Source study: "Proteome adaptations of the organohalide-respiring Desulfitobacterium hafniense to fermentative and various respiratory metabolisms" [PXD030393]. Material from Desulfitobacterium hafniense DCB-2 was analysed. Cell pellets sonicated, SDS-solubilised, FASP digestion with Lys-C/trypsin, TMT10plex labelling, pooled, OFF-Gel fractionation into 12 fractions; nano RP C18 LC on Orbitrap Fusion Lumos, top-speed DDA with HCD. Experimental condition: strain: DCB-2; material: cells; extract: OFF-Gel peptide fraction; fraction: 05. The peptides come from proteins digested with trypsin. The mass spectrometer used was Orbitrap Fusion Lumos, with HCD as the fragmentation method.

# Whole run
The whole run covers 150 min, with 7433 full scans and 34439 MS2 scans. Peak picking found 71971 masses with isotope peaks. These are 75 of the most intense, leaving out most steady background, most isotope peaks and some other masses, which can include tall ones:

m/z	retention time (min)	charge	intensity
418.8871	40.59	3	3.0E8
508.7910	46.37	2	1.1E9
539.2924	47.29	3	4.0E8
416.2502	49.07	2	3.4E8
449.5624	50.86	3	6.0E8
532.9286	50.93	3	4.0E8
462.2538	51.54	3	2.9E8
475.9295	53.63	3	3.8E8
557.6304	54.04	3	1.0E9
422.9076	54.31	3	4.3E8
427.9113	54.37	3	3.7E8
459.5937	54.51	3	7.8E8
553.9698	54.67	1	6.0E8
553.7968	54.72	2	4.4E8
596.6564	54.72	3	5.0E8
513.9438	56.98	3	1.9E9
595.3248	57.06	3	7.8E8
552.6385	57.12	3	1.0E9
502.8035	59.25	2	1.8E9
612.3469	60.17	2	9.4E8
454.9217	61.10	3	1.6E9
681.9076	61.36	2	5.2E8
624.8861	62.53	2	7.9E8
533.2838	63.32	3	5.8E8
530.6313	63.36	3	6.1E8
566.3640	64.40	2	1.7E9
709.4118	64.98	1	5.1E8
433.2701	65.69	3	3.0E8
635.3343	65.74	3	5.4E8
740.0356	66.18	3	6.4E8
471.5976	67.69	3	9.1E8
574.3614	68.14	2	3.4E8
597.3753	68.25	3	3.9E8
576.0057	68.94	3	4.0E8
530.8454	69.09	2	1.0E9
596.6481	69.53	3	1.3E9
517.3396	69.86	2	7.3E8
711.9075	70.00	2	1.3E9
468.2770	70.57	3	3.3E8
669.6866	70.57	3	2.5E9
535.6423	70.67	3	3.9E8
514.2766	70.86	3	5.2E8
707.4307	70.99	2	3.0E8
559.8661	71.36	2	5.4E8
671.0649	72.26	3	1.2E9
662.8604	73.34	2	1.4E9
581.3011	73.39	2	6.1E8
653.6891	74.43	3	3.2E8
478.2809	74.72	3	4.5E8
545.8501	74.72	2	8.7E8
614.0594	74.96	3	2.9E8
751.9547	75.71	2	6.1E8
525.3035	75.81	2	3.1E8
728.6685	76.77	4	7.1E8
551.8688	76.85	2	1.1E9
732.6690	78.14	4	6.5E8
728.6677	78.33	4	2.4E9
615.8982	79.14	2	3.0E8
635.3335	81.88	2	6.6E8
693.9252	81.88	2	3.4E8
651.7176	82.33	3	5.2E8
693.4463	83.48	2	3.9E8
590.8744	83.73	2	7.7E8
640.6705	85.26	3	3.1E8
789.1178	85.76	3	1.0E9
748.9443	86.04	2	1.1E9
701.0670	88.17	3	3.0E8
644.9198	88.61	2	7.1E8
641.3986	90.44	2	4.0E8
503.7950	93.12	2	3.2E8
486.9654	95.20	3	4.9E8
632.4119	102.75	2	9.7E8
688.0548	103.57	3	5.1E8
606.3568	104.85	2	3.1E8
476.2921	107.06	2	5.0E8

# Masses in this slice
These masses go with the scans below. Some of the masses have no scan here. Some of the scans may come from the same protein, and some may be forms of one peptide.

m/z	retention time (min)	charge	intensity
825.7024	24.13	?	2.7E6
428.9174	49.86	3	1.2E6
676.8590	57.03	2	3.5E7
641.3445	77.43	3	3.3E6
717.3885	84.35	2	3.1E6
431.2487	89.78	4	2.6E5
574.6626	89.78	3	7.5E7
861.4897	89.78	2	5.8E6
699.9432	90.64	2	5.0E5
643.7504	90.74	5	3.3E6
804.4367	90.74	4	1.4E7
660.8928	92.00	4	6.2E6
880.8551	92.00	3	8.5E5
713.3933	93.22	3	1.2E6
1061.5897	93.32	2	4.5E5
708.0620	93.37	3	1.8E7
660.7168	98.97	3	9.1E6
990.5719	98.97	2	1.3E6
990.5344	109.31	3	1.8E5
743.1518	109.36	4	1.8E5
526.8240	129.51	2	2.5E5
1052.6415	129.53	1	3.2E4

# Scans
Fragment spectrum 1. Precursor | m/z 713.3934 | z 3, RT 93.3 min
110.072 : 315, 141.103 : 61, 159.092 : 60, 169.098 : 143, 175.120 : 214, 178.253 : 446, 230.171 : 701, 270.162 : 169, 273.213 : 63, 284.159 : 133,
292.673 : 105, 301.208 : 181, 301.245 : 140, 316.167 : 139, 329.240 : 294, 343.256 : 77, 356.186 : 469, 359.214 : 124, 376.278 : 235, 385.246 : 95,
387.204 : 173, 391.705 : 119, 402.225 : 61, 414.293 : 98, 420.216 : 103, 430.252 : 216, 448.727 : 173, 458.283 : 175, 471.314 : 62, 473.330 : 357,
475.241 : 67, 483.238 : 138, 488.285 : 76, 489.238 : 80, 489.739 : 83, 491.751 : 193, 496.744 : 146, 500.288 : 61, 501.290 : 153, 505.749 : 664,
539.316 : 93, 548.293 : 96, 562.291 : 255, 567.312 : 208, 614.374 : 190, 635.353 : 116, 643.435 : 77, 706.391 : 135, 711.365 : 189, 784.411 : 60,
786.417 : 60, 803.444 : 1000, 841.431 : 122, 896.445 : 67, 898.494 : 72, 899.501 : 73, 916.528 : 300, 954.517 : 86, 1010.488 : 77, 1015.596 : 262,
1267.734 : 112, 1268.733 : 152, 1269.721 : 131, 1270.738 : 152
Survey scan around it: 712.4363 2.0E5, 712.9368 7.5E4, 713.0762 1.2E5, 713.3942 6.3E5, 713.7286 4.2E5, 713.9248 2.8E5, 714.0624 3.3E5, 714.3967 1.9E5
Peptide candidates: no peptide assigned

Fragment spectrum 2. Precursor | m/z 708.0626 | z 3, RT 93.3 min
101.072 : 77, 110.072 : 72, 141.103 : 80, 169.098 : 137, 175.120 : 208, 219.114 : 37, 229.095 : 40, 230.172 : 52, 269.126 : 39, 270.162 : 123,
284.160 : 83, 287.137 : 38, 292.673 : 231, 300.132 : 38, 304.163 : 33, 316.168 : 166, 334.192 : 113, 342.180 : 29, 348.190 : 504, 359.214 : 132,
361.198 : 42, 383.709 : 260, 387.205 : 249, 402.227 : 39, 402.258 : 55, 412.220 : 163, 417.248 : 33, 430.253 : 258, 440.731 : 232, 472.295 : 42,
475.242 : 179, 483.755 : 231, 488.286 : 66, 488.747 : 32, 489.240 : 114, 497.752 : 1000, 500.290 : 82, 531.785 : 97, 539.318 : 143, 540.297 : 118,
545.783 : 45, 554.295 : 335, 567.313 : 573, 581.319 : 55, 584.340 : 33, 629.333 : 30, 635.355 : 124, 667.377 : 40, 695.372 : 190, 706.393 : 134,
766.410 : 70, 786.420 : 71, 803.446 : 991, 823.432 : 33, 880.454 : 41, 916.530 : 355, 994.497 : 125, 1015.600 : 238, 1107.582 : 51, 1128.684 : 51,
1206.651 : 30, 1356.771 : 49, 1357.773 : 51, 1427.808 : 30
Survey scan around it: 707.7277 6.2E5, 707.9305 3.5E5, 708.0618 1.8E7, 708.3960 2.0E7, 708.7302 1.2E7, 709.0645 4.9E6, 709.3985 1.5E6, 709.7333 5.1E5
Peptide candidates:
1) [TMT6plex]-EAHQAGGNLVIPAFAIER | near certain, 99%
Peak labels: 101.072: Imm-Q, 110.072: Imm-H, 141.103: internal PA-CO, 169.098: internal PA, 175.120: y1, 219.114: internal AF, 229.095: internal GGN, 230.172: whole tag, 284.160: b3²⁺, 287.137: y2-NH3, 300.132: internal AGGN, 304.163: y2, 316.168: internal PAF, 342.180: internal GGNL, 348.190: b4²⁺, 359.214: b1, 383.709: b5²⁺, 387.205: internal PAFA, 402.227: y7²⁺, 402.258: a2, 412.220: b6²⁺, 417.248: y3, 430.253: b2, 440.731: b7²⁺, 488.286: y4, 488.747: b8-H2O²⁺, 489.240: b8-NH3²⁺, 497.752: b8²⁺, 500.290: internal PAFAI, 539.318: a3, 545.783: b9-NH3²⁺, 554.295: b9²⁺, 567.313: b3, 629.333: internal PAFAIE, 635.355: y5, 667.377: a4, 695.372: b4, 706.393: y6, 766.410: b5, 786.420: y7-NH3, 803.446: y7, 823.432: b6, 880.454: b7, 916.530: y8, 994.497: b8, 1015.600: y9, 1107.582: b9, 1128.684: y10, 1206.651: b10, 1356.771: y13, 1357.773: y13 iso1, 1427.808: y14

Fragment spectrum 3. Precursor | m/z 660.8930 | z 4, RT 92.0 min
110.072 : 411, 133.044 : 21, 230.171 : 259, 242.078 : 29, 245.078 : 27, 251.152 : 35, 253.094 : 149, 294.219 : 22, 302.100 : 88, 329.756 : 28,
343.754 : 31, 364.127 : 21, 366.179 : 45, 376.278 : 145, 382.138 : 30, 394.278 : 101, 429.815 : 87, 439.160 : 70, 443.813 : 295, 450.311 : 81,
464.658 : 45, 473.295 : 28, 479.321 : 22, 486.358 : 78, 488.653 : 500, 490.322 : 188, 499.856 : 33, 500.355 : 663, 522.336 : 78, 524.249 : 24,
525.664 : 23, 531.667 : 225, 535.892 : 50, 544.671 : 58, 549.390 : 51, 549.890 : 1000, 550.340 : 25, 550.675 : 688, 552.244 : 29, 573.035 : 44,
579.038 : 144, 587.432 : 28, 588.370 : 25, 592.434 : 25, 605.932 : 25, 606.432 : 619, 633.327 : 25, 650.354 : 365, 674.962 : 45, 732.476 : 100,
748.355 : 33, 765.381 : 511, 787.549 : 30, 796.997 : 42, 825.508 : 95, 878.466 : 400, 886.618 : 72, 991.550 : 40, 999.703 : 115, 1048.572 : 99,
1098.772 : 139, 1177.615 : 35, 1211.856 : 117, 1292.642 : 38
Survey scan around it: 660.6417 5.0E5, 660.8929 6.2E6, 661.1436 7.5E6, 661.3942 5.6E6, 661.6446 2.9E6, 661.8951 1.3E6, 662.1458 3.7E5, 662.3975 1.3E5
Peptide candidates:
1) [TMT6plex]-K[TMT6plex]VTVIVLHDEGILDC[Carbamidomethyl]NK[TMT6plex] | near certain, 99%
Peak labels: 110.072: Imm-H, 133.044: Imm-C(cam), 230.171: whole tag, 245.078: internal DE, 251.152: internal LH, 253.094: internal HD, 294.219: b1²⁺, 302.100: internal DEG, 343.754: b2²⁺, 364.127: internal HDE-H2O, 366.179: internal LHD, 376.278: y1, 382.138: internal HDE, 394.278: b3²⁺, 439.160: internal HDEG, 443.813: b4²⁺, 450.311: b8³⁺, 473.295: y2-NH3, 488.653: b9³⁺, 490.322: y2, 500.355: b5²⁺, 531.667: b10³⁺, 549.890: b6²⁺, 550.675: b11³⁺, 587.432: b1, 588.370: b12³⁺, 606.432: b7²⁺, 633.327: y3-NH3, 650.354: y3, 674.962: b8²⁺, 732.476: b9²⁺, 748.355: y4-NH3, 765.381: y4, 787.549: b3, 796.997: b10²⁺, 825.508: b11²⁺, 878.466: y5, 886.618: b4, 991.550: y6, 999.703: b5, 1048.572: y7, 1098.772: b6, 1177.615: y8, 1211.856: b7, 1292.642: y9

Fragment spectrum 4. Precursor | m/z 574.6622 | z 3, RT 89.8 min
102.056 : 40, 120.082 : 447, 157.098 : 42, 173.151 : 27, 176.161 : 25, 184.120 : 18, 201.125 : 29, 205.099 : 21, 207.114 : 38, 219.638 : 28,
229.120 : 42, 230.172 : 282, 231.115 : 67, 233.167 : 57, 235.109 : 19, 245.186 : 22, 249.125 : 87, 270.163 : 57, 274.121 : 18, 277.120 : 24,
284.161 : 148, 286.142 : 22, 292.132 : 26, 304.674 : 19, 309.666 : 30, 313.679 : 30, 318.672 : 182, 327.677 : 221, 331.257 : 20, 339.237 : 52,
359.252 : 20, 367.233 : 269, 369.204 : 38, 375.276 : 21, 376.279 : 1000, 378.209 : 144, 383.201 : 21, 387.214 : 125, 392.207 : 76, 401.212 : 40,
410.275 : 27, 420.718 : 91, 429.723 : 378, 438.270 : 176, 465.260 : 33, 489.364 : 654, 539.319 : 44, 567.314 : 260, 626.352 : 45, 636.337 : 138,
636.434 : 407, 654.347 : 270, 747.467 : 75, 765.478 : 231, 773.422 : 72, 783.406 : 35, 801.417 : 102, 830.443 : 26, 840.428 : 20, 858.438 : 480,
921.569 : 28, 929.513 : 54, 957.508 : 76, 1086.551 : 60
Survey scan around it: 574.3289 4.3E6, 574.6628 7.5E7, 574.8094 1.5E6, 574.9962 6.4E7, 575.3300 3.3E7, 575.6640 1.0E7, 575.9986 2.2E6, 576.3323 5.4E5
Peptide candidates:
1) [TMT6plex]-HAESFGVEFLK[TMT6plex] | near certain, 99%
Peak labels: 102.056: Imm-E, 120.082: Imm-F, 157.098: internal GV, 184.120: b1²⁺, 201.125: internal VE-CO, 205.099: internal FG, 207.114: internal SF-CO, 219.638: b2²⁺, 229.120: internal VE, 230.172: whole tag, 235.109: internal SF, 245.186: y2²⁺, 249.125: internal EF-CO, 274.121: internal SFG-H2O, 277.120: internal EF, 284.161: b3²⁺, 286.142: internal GVE, 292.132: internal SFG, 318.672: b4-H2O²⁺, 327.677: b4²⁺, 339.237: a1, 359.252: y1-NH3, 367.233: b1, 376.279: y1, 392.207: b5-H2O²⁺, 401.212: b5²⁺, 410.275: a2, 420.718: b6-H2O²⁺, 429.723: b6²⁺, 438.270: b2, 489.364: y2, 539.319: a3, 567.314: b3, 626.352: a4, 636.337: b4-H2O, 636.434: y3, 654.347: b4, 747.467: y4-H2O, 765.478: y4, 773.422: a5, 783.406: b5-H2O, 801.417: b5, 830.443: a6, 840.428: b6-H2O, 858.438: b6, 921.569: y6, 929.513: a7, 957.508: b7, 1086.551: b8

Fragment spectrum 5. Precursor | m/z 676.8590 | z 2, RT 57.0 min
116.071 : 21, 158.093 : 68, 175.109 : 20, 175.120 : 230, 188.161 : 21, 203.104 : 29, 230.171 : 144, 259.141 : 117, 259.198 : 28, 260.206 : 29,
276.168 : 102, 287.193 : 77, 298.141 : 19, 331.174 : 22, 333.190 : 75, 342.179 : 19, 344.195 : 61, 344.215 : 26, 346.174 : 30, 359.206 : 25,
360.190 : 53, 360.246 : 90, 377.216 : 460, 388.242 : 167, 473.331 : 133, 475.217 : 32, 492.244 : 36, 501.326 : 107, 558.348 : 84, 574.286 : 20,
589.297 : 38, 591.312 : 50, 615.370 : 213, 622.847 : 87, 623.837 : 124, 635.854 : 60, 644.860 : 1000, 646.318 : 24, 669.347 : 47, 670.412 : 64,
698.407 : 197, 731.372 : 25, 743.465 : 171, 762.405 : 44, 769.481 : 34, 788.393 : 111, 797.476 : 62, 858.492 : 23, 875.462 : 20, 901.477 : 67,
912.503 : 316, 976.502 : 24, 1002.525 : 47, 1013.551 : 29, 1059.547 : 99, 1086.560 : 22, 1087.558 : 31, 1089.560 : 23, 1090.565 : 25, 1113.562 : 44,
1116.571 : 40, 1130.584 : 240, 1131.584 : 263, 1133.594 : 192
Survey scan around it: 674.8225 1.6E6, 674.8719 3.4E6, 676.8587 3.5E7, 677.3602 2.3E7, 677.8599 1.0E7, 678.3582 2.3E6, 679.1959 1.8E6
Peptide candidates:
1) [TMT6plex]-GTIGGM[Oxidation]VDTTR | near certain, 99%
Peak labels: 158.093: y1-NH3, 175.120: y1, 230.171: whole tag, 259.141: y2-NH3, 259.198: a1, 276.168: y2, 287.193: b1, 359.206: y3-H2O, 360.190: y3-NH3, 360.246: a2, 377.216: y3, 388.242: b2, 473.331: a3, 475.217: y4-NH3, 492.244: y4, 501.326: b3, 558.348: b4, 574.286: y5-NH3, 591.312: y5, 615.370: b5, 644.860: precursor-CH4SO²⁺, 698.407: b6-CH4SO, 731.372: y7-CH4SO, 762.405: b6, 788.393: y8-CH4SO, 797.476: b7-CH4SO, 901.477: y9-CH4SO, 912.503: b8-CH4SO, 976.502: b8, 1002.525: y10-CH4SO, 1013.551: b9-CH4SO, 1059.547: b9-H2O

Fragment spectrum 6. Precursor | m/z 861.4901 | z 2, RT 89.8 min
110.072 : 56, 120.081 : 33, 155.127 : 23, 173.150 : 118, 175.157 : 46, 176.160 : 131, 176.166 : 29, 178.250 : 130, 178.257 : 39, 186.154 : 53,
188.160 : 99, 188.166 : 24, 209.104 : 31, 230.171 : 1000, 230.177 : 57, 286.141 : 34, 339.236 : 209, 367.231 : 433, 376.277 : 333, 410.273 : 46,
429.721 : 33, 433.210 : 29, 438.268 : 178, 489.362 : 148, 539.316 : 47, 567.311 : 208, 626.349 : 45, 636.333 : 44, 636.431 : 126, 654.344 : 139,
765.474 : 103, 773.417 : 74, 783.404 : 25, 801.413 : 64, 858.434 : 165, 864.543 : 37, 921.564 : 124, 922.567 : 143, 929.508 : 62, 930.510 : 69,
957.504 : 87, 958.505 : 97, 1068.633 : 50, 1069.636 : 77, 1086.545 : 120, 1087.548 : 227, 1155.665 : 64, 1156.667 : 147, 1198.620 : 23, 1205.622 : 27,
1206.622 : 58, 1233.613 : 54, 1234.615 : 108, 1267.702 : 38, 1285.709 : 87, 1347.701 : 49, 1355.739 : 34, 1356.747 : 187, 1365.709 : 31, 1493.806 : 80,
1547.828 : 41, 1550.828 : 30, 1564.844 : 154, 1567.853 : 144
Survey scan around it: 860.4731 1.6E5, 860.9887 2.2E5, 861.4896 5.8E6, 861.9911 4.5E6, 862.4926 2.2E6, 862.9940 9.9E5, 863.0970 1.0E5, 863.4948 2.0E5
The same neutral mass as scan 4, at another charge and at about the same time. The peaks in common include scan 4's b6²⁺, b7, b8, y1, y2, y3, y4 and y6.
Peptide candidates:
1) [TMT6plex]-HAESFGVEFLK[TMT6plex] | near certain, 99%
Peak labels: 110.072: Imm-H, 120.081: Imm-F, 230.171: whole tag, 286.141: internal GVE, 339.236: a1, 367.231: b1, 376.277: y1, 410.273: a2, 429.721: b6²⁺, 433.210: internal FGVE, 438.268: b2, 489.362: y2, 539.316: a3, 567.311: b3, 626.349: a4, 636.333: b4-H2O, 636.431: y3, 654.344: b4, 765.474: y4, 773.417: a5, 783.404: b5-H2O, 801.413: b5, 858.434: b6, 864.543: y5, 921.564: y6, 922.567: y6 iso1, 929.508: a7, 930.510: a7 iso1, 957.504: b7, 958.505: b7 iso1, 1068.633: y7, 1086.545: b8, 1155.665: y8, 1205.622: a9, 1233.613: b9, 1355.739: y10

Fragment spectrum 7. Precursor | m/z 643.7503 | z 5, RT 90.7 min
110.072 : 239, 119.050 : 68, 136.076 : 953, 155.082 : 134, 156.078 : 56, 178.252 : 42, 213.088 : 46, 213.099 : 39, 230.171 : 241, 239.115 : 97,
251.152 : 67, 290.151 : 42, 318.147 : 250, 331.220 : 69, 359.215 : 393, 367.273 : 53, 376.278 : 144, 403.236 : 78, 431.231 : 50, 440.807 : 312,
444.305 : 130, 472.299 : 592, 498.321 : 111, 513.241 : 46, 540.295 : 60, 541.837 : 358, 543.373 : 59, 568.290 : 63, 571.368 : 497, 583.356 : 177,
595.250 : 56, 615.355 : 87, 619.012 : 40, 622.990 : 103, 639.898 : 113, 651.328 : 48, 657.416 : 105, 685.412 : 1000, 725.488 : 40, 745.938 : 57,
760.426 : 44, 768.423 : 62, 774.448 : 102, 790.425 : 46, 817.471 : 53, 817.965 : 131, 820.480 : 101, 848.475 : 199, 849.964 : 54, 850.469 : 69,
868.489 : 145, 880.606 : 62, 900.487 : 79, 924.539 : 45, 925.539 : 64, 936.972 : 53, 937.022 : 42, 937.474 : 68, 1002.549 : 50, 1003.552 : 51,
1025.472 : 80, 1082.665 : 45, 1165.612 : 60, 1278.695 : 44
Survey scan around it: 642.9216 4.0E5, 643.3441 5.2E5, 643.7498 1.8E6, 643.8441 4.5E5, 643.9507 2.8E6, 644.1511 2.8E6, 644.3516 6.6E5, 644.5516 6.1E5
Peptide candidates:
1) [TMT6plex]-EIVNYPGYIHTSGPDLM[Oxidation]SDFK[TMT6plex]K[TMT6plex] | near certain, 99%
Peak labels: 110.072: Imm-H, 136.076: Imm-Y, 155.082: internal PG, 213.088: internal PD, 230.171: whole tag, 239.115: internal HT, 251.152: internal IH, 318.147: internal YPG, 331.220: a1, 359.215: b1, 367.273: y2²⁺, 376.278: y1, 431.231: internal PGYI, 440.807: y3²⁺, 444.305: a2, 472.299: b2, 498.321: y4²⁺, 541.837: y5²⁺, 543.373: a3, 568.290: internal PGYIH, 571.368: b3, 583.356: y6-CH4SO²⁺, 615.355: y6²⁺, 657.416: a4, 685.412: b4, 817.965: y11-CH4SO²⁺, 820.480: a5, 848.475: b5, 849.964: y11²⁺, 850.469: y11²⁺ iso1, 868.489: y12-CH4SO²⁺, 880.606: y3, 900.487: y12²⁺, 936.972: b15²⁺, 937.474: b15²⁺ iso1, 1002.549: b7, 1003.552: b7 iso1, 1082.665: y5, 1165.612: b8, 1278.695: b9

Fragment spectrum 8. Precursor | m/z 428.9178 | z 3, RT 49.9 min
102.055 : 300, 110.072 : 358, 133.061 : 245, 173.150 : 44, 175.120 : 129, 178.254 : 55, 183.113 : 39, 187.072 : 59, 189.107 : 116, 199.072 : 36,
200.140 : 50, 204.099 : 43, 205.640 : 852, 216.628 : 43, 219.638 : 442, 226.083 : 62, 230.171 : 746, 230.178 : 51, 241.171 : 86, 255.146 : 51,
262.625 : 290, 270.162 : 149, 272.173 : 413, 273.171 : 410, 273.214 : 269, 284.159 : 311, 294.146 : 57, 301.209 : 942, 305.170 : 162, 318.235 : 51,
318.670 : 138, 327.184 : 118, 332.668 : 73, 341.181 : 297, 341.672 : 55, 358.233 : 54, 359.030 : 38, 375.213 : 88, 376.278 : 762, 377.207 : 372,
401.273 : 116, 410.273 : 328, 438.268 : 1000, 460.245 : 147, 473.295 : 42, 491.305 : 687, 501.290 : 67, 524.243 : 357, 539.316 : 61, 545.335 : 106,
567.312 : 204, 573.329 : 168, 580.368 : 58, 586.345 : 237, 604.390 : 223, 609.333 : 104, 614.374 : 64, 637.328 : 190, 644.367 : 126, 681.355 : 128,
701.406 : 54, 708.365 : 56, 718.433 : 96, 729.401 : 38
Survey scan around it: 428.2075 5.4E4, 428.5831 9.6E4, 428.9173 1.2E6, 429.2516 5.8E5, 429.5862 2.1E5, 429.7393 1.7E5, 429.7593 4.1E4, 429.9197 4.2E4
Peptide candidates:
1) [TMT6plex]-AHENLDK[TMT6plex] | near certain, 99%
Peak labels: 102.055: Imm-E, 110.072: Imm-H, 219.638: b2²⁺, 230.171: whole tag, 273.214: a1, 284.159: b3²⁺, 301.209: b1, 332.668: b4-NH3²⁺, 341.181: b4²⁺, 376.278: y1, 410.273: a2, 438.268: b2, 473.295: y2-H2O, 491.305: y2, 539.316: a3, 567.312: b3, 604.390: y3, 681.355: b4, 701.406: y4-NH3, 718.433: y4

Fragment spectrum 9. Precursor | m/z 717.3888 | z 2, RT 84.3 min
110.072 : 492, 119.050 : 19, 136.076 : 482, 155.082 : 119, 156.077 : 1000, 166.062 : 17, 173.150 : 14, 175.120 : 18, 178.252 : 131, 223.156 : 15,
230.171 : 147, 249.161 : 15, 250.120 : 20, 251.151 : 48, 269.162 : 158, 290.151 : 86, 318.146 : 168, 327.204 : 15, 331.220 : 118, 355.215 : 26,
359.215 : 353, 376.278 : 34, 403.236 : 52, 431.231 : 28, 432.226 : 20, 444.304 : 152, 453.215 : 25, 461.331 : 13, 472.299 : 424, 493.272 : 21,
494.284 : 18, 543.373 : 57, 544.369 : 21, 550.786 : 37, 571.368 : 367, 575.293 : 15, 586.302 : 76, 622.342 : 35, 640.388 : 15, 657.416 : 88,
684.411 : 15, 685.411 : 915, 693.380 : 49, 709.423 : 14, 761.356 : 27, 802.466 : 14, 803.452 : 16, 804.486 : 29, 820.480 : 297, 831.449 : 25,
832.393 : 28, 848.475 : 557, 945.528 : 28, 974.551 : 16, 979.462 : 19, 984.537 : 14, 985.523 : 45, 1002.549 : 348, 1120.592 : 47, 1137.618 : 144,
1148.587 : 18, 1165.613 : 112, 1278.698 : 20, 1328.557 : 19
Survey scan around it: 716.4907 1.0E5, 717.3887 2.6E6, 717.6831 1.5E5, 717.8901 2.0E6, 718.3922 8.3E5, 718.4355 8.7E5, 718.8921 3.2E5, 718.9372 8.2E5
Against scan 7, the neutral mass is about 1780.95 Da lighter. Recurring here: that scan's b1, b2, b3, b4, b5, b7, b8 and b9.
Peptide candidates:
1) [TMT6plex]-EIVNYPGYIH | near certain, 99%
Peak labels: 110.072: Imm-H, 136.076: Imm-Y, 155.082: internal PG, 156.077: y1, 230.171: whole tag, 251.151: y2-H2O, 269.162: y2, 318.146: internal YPG, 327.204: internal IVN, 331.220: a1, 359.215: b1, 431.231: internal PGYI, 432.226: y3, 444.304: a2, 472.299: b2, 543.373: a3, 571.368: b3, 586.302: y5, 657.416: a4, 685.411: b4, 820.480: a5, 831.449: b5-NH3, 848.475: b5, 945.528: b6, 974.551: a7, 984.537: b7-H2O, 985.523: b7-NH3, 1002.549: b7, 1137.618: a8, 1148.587: b8-NH3, 1165.613: b8, 1278.698: b9

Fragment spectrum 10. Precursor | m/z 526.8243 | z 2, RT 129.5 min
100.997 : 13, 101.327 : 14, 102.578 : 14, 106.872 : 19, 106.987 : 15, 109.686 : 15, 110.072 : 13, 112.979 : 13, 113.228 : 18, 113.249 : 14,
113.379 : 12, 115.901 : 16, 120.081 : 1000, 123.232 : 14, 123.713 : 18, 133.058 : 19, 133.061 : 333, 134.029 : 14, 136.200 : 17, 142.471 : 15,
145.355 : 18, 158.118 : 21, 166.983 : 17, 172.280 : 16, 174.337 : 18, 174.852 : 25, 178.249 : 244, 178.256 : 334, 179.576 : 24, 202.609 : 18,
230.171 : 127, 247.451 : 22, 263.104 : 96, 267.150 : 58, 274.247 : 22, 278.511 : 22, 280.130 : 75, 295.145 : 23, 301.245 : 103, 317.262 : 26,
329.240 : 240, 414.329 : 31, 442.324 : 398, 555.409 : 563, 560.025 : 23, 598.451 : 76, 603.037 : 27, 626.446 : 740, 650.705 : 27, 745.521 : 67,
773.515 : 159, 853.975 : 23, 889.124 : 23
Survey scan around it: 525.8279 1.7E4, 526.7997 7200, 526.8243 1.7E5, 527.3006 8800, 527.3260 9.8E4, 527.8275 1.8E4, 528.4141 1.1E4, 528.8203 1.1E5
Peptide candidates:
1) [TMT6plex]-VLLAFFN | near certain, 98%
Peak labels: 120.081: Imm-F, 133.061: y1, 230.171: whole tag, 263.104: y2-NH3, 267.150: internal FF-CO, 280.130: y2, 295.145: internal FF, 301.245: a1, 329.240: b1, 414.329: a2, 442.324: b2, 555.409: b3, 598.451: a4, 626.446: b4, 745.521: a5, 773.515: b5

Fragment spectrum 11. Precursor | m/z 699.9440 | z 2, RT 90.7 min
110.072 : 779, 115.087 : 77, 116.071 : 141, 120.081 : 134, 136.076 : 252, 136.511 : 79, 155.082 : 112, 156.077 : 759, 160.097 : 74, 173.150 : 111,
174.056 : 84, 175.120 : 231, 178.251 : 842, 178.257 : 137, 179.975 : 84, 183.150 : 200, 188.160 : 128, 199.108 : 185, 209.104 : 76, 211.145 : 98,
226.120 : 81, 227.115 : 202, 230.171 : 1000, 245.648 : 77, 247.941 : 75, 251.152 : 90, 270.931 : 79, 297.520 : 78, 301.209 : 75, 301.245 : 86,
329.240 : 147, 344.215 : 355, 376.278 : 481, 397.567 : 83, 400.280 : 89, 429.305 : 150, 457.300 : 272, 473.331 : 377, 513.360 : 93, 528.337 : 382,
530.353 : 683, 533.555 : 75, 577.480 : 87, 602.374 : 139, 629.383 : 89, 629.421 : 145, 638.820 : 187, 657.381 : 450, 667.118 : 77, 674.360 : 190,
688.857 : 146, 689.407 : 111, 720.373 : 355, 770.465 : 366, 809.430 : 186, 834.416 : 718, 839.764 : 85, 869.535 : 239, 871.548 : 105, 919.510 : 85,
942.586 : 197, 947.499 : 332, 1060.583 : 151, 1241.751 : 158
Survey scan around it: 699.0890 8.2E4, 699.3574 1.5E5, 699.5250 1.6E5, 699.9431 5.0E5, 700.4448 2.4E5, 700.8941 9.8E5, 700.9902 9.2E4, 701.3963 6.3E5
Peptide candidates:
1) [TMT6plex]-NIAELVGPK[TMT6plex] | near certain, 99%
Peak labels: 230.171: whole tag, 344.215: b1, 376.278: y1, 429.305: a2, 457.300: b2, 473.331: y2, 528.337: b3, 530.353: y3, 629.383: a4, 629.421: y4, 657.381: b4, 770.465: b5, 869.535: b6, 871.548: y6, 942.586: y7

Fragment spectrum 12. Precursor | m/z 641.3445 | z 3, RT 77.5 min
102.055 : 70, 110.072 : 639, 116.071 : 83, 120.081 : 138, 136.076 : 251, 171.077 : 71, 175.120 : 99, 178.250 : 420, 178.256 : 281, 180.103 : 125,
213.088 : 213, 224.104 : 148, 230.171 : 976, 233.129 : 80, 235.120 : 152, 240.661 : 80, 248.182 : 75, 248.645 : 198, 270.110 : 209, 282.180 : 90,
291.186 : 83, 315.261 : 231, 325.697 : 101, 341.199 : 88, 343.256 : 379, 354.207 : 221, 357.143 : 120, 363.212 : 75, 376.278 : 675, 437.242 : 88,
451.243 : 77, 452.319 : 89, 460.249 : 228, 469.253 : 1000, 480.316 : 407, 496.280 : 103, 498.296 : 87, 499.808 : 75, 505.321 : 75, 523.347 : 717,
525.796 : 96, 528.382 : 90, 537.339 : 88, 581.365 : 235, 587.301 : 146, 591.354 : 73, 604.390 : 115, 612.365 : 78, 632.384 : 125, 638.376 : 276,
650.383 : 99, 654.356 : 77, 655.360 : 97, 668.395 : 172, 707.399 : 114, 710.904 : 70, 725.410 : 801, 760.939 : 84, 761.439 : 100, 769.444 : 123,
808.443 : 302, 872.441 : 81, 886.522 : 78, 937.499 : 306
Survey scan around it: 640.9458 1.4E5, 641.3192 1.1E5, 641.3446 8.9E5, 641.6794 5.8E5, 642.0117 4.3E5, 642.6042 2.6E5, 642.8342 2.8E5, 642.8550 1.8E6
Peptide candidates:
1) [TMT6plex]-IHTSGPDLM[Oxidation]SDFK[TMT6plex] | near certain, 99%
Peak labels: 110.072: Imm-H, 120.081: Imm-F, 213.088: internal PD, 230.171: whole tag, 240.661: b2²⁺, 270.110: internal GPD, 282.180: b3-H2O²⁺, 291.186: b3²⁺, 315.261: a1, 325.697: b4-H2O²⁺, 343.256: b1, 354.207: b5-H2O²⁺, 357.143: internal SGPD, 363.212: b5²⁺, 376.278: y1, 452.319: a2, 460.249: b7-H2O²⁺, 469.253: b7²⁺, 480.316: b2, 523.347: y2, 525.796: b8²⁺, 581.365: b3, 638.376: y3, 650.383: b4-H2O, 668.395: b4, 707.399: y4-H2O, 808.443: y5-CH4SO, 872.441: y5, 937.499: b7

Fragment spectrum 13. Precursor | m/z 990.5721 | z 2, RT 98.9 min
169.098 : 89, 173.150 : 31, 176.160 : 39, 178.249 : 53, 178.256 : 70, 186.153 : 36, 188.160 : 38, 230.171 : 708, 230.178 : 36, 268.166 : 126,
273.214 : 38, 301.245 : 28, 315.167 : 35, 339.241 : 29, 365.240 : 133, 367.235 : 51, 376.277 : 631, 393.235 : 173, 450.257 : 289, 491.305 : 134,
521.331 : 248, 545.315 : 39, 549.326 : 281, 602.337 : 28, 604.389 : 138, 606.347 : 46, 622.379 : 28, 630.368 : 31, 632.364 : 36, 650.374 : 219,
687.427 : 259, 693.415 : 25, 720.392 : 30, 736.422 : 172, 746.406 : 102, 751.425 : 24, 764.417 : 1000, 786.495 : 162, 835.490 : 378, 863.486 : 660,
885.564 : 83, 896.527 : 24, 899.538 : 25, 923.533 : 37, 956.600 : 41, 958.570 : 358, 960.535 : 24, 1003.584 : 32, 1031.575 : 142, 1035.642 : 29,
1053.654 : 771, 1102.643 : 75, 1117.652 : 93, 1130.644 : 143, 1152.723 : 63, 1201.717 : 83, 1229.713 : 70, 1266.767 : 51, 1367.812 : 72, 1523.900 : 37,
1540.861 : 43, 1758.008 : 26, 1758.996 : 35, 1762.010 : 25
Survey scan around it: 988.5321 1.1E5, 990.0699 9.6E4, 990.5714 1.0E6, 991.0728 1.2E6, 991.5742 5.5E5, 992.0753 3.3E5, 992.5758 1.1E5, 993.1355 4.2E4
Peptide candidates:
1) [TMT6plex]-YGVTNVPAVVM[Oxidation]LDK[TMT6plex] | near certain, 99%
Peak labels: 169.098: internal PA, 230.171: whole tag, 268.166: internal VPA, 315.167: internal VTN, 365.240: a1, 367.235: internal VPAV, 376.277: y1, 393.235: b1, 450.257: b2, 491.305: y2, 521.331: a3, 549.326: b3, 604.389: y3, 622.379: a4, 632.364: b4-H2O, 650.374: b4, 687.427: y4-CH4SO, 736.422: a5, 746.406: b5-H2O, 751.425: y4, 764.417: b5, 786.495: y5-CH4SO, 835.490: a6, 863.486: b6, 885.564: y6-CH4SO, 956.600: y7-CH4SO, 958.570: precursor-CH4SO²⁺, 960.535: b7, 1003.584: a8, 1031.575: b8, 1053.654: y8-CH4SO, 1102.643: a9, 1117.652: y8, 1130.644: b9, 1152.723: y9-CH4SO, 1201.717: a10, 1229.713: b10, 1266.767: y10-CH4SO, 1367.812: y11-CH4SO, 1523.900: y13-CH4SO, 1540.861: b13-CH4SO

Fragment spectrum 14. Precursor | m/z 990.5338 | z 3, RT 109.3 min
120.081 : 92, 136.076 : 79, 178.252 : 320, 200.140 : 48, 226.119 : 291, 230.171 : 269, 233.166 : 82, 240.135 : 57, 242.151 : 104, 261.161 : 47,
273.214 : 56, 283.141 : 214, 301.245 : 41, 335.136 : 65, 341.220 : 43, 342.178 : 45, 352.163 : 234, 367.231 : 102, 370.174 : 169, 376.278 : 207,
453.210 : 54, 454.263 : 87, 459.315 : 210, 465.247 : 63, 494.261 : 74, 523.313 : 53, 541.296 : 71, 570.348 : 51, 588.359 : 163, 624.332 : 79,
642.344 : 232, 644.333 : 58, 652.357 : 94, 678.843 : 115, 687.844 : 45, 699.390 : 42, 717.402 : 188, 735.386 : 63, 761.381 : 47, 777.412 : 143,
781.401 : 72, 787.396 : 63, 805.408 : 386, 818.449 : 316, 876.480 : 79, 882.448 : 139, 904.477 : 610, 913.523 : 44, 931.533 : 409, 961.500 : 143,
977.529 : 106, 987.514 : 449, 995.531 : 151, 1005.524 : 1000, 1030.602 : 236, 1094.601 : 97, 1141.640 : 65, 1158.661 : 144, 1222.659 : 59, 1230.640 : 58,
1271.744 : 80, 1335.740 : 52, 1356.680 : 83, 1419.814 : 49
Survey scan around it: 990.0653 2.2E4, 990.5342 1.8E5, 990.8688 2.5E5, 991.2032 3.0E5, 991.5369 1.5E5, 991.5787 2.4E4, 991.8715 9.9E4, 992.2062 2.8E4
Peptide candidates:
1) [TMT6plex]-HSSTYVTPQGSLFLQVLTEEM[Oxidation]K[TMT6plex] | near certain, 99%
Peak labels: 120.081: Imm-F, 136.076: Imm-Y, 226.119: internal PQ, 230.171: whole tag, 233.166: internal LF-CO, 242.151: internal LQ, 261.161: internal LF, 283.141: internal PQG, 341.220: internal LQV, 367.231: b1, 370.174: internal PQGS, 376.278: y1, 454.263: b2, 459.315: y2-CH4SO, 494.261: b7-H2O²⁺, 523.313: y2, 541.296: b3, 588.359: y3-CH4SO, 624.332: b4-H2O, 642.344: b4, 644.333: b10²⁺, 652.357: y3, 678.843: b11-H2O²⁺, 687.844: b11²⁺, 717.402: y4-CH4SO, 735.386: b12-H2O²⁺, 777.412: a5, 781.401: y4, 787.396: b5-H2O, 805.408: b5, 818.449: y5-CH4SO, 876.480: a6, 882.448: y5, 904.477: b6, 931.533: y6-CH4SO, 977.529: y6-H2O, 987.514: b7-H2O, 995.531: y6, 1005.524: b7, 1030.602: y7-CH4SO, 1094.601: y7, 1158.661: y8-CH4SO, 1222.659: y8, 1230.640: b9, 1271.744: y9-CH4SO, 1335.740: y9, 1356.680: b11-H2O

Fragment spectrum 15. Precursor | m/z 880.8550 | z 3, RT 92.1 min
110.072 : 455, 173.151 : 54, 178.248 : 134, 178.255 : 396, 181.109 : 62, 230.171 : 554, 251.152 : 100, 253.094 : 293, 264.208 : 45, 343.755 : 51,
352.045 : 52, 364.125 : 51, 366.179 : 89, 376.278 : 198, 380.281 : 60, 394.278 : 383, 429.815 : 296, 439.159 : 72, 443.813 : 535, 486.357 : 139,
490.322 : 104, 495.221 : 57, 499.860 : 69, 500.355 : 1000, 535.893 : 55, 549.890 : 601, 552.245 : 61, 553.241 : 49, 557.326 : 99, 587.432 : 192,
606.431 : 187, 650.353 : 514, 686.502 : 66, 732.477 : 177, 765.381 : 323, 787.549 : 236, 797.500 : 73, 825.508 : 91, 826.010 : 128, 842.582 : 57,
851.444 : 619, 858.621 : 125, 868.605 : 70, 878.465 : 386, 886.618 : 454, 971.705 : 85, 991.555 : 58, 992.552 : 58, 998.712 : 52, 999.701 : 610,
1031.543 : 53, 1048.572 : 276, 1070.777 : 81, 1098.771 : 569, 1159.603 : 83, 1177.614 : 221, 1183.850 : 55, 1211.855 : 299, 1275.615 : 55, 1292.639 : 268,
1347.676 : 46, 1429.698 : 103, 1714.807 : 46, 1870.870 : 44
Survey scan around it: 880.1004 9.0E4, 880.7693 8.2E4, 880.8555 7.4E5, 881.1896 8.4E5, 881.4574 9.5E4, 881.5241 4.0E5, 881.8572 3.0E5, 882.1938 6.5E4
The same neutral mass as scan 3, in a different charge state and at about the same time. Recurring here: that scan's y2, y3, y4, y5, y6, y7, y8 and y9.
Peptide candidates:
1) [TMT6plex]-K[TMT6plex]VTVIVLHDEGILDC[Carbamidomethyl]NK[TMT6plex] | near certain, 99%
Peak labels: 110.072: Imm-H, 230.171: whole tag, 251.152: internal LH, 253.094: internal HD, 343.755: b2²⁺, 366.179: internal LHD, 376.278: y1, 394.278: b3²⁺, 439.159: internal HDEG, 443.813: b4²⁺, 490.322: y2, 495.221: internal LHDE, 500.355: b5²⁺, 549.890: b6²⁺, 587.432: b1, 606.431: b7²⁺, 650.353: y3, 686.502: b2, 732.477: b9²⁺, 765.381: y4, 787.549: b3, 825.508: b11²⁺, 826.010: b11²⁺ iso1, 858.621: a4, 868.605: b4-H2O, 878.465: y5, 886.618: b4, 971.705: a5, 991.555: y6, 992.552: y6 iso1, 999.701: b5, 1031.543: y7-NH3, 1048.572: y7, 1070.777: a6, 1098.771: b6, 1159.603: y8-H2O, 1177.614: y8, 1211.855: b7, 1275.615: y9-NH3, 1292.639: y9, 1429.698: y10

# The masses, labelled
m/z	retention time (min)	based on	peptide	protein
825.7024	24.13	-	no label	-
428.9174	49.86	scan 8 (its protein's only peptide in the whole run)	[TMT6plex]-AHENLDK[TMT6plex]	Peptidase M56 BlaR1 (B8FW09) (rests on one peptide)
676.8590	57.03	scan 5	[TMT6plex]-GTIGGM[Oxidation]VDTTR	FAD-dependent pyridine nucleotide-disulphide oxidoreductase (B8FX28)
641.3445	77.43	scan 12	[TMT6plex]-IHTSGPDLM[Oxidation]SDFK[TMT6plex]	FAD-dependent pyridine nucleotide-disulphide oxidoreductase (B8FX28)
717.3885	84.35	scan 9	[TMT6plex]-EIVNYPGYIH	FAD-dependent pyridine nucleotide-disulphide oxidoreductase (B8FX28)
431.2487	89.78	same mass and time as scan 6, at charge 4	[TMT6plex]-HAESFGVEFLK[TMT6plex]	FAD-dependent pyridine nucleotide-disulphide oxidoreductase (B8FX28)
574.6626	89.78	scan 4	[TMT6plex]-HAESFGVEFLK[TMT6plex]	FAD-dependent pyridine nucleotide-disulphide oxidoreductase (B8FX28)
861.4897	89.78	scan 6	[TMT6plex]-HAESFGVEFLK[TMT6plex]	FAD-dependent pyridine nucleotide-disulphide oxidoreductase (B8FX28)
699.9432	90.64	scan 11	[TMT6plex]-NIAELVGPK[TMT6plex]	Methyltransferase domain-containing protein (B8FUJ4)
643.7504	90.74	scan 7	[TMT6plex]-EIVNYPGYIHTSGPDLM[Oxidation]SDFK[TMT6plex]K[TMT6plex]	FAD-dependent pyridine nucleotide-disulphide oxidoreductase (B8FX28)
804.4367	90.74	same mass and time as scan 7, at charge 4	[TMT6plex]-EIVNYPGYIHTSGPDLM[Oxidation]SDFK[TMT6plex]K[TMT6plex]	FAD-dependent pyridine nucleotide-disulphide oxidoreductase (B8FX28)
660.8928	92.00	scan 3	[TMT6plex]-K[TMT6plex]VTVIVLHDEGILDC[Carbamidomethyl]NK[TMT6plex]	FAD-dependent pyridine nucleotide-disulphide oxidoreductase (B8FX28)
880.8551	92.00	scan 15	[TMT6plex]-K[TMT6plex]VTVIVLHDEGILDC[Carbamidomethyl]NK[TMT6plex]	FAD-dependent pyridine nucleotide-disulphide oxidoreductase (B8FX28)
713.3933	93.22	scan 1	no label	-
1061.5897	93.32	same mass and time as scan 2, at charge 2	[TMT6plex]-EAHQAGGNLVIPAFAIER	Beta-lactamase domain protein (B8FX93)
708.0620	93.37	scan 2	[TMT6plex]-EAHQAGGNLVIPAFAIER	Beta-lactamase domain protein (B8FX93)
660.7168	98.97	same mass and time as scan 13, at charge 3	[TMT6plex]-YGVTNVPAVVM[Oxidation]LDK[TMT6plex]	FAD-dependent pyridine nucleotide-disulphide oxidoreductase (B8FX28)
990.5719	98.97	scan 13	[TMT6plex]-YGVTNVPAVVM[Oxidation]LDK[TMT6plex]	FAD-dependent pyridine nucleotide-disulphide oxidoreductase (B8FX28)
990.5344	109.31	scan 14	[TMT6plex]-HSSTYVTPQGSLFLQVLTEEM[Oxidation]K[TMT6plex]	DUF1934 domain-containing protein (B8G0A6)
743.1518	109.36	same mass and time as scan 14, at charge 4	[TMT6plex]-HSSTYVTPQGSLFLQVLTEEM[Oxidation]K[TMT6plex]	DUF1934 domain-containing protein (B8G0A6)
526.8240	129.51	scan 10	[TMT6plex]-VLLAFFN	FAD-dependent pyridine nucleotide-disulphide oxidoreductase (B8FX28)
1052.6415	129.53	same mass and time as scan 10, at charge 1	[TMT6plex]-VLLAFFN	FAD-dependent pyridine nucleotide-disulphide oxidoreductase (B8FX28)

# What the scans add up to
- Scans 3, 4, 5, 6, 7, 9, 10, 12, 13 and 15: 8 peptides of FAD-dependent pyridine nucleotide-disulphide oxidoreductase (Dhaf_0851, B8FX28). These scans cover residues 36-79, 169-185, 323-329 and 370-383 of its 406 residues.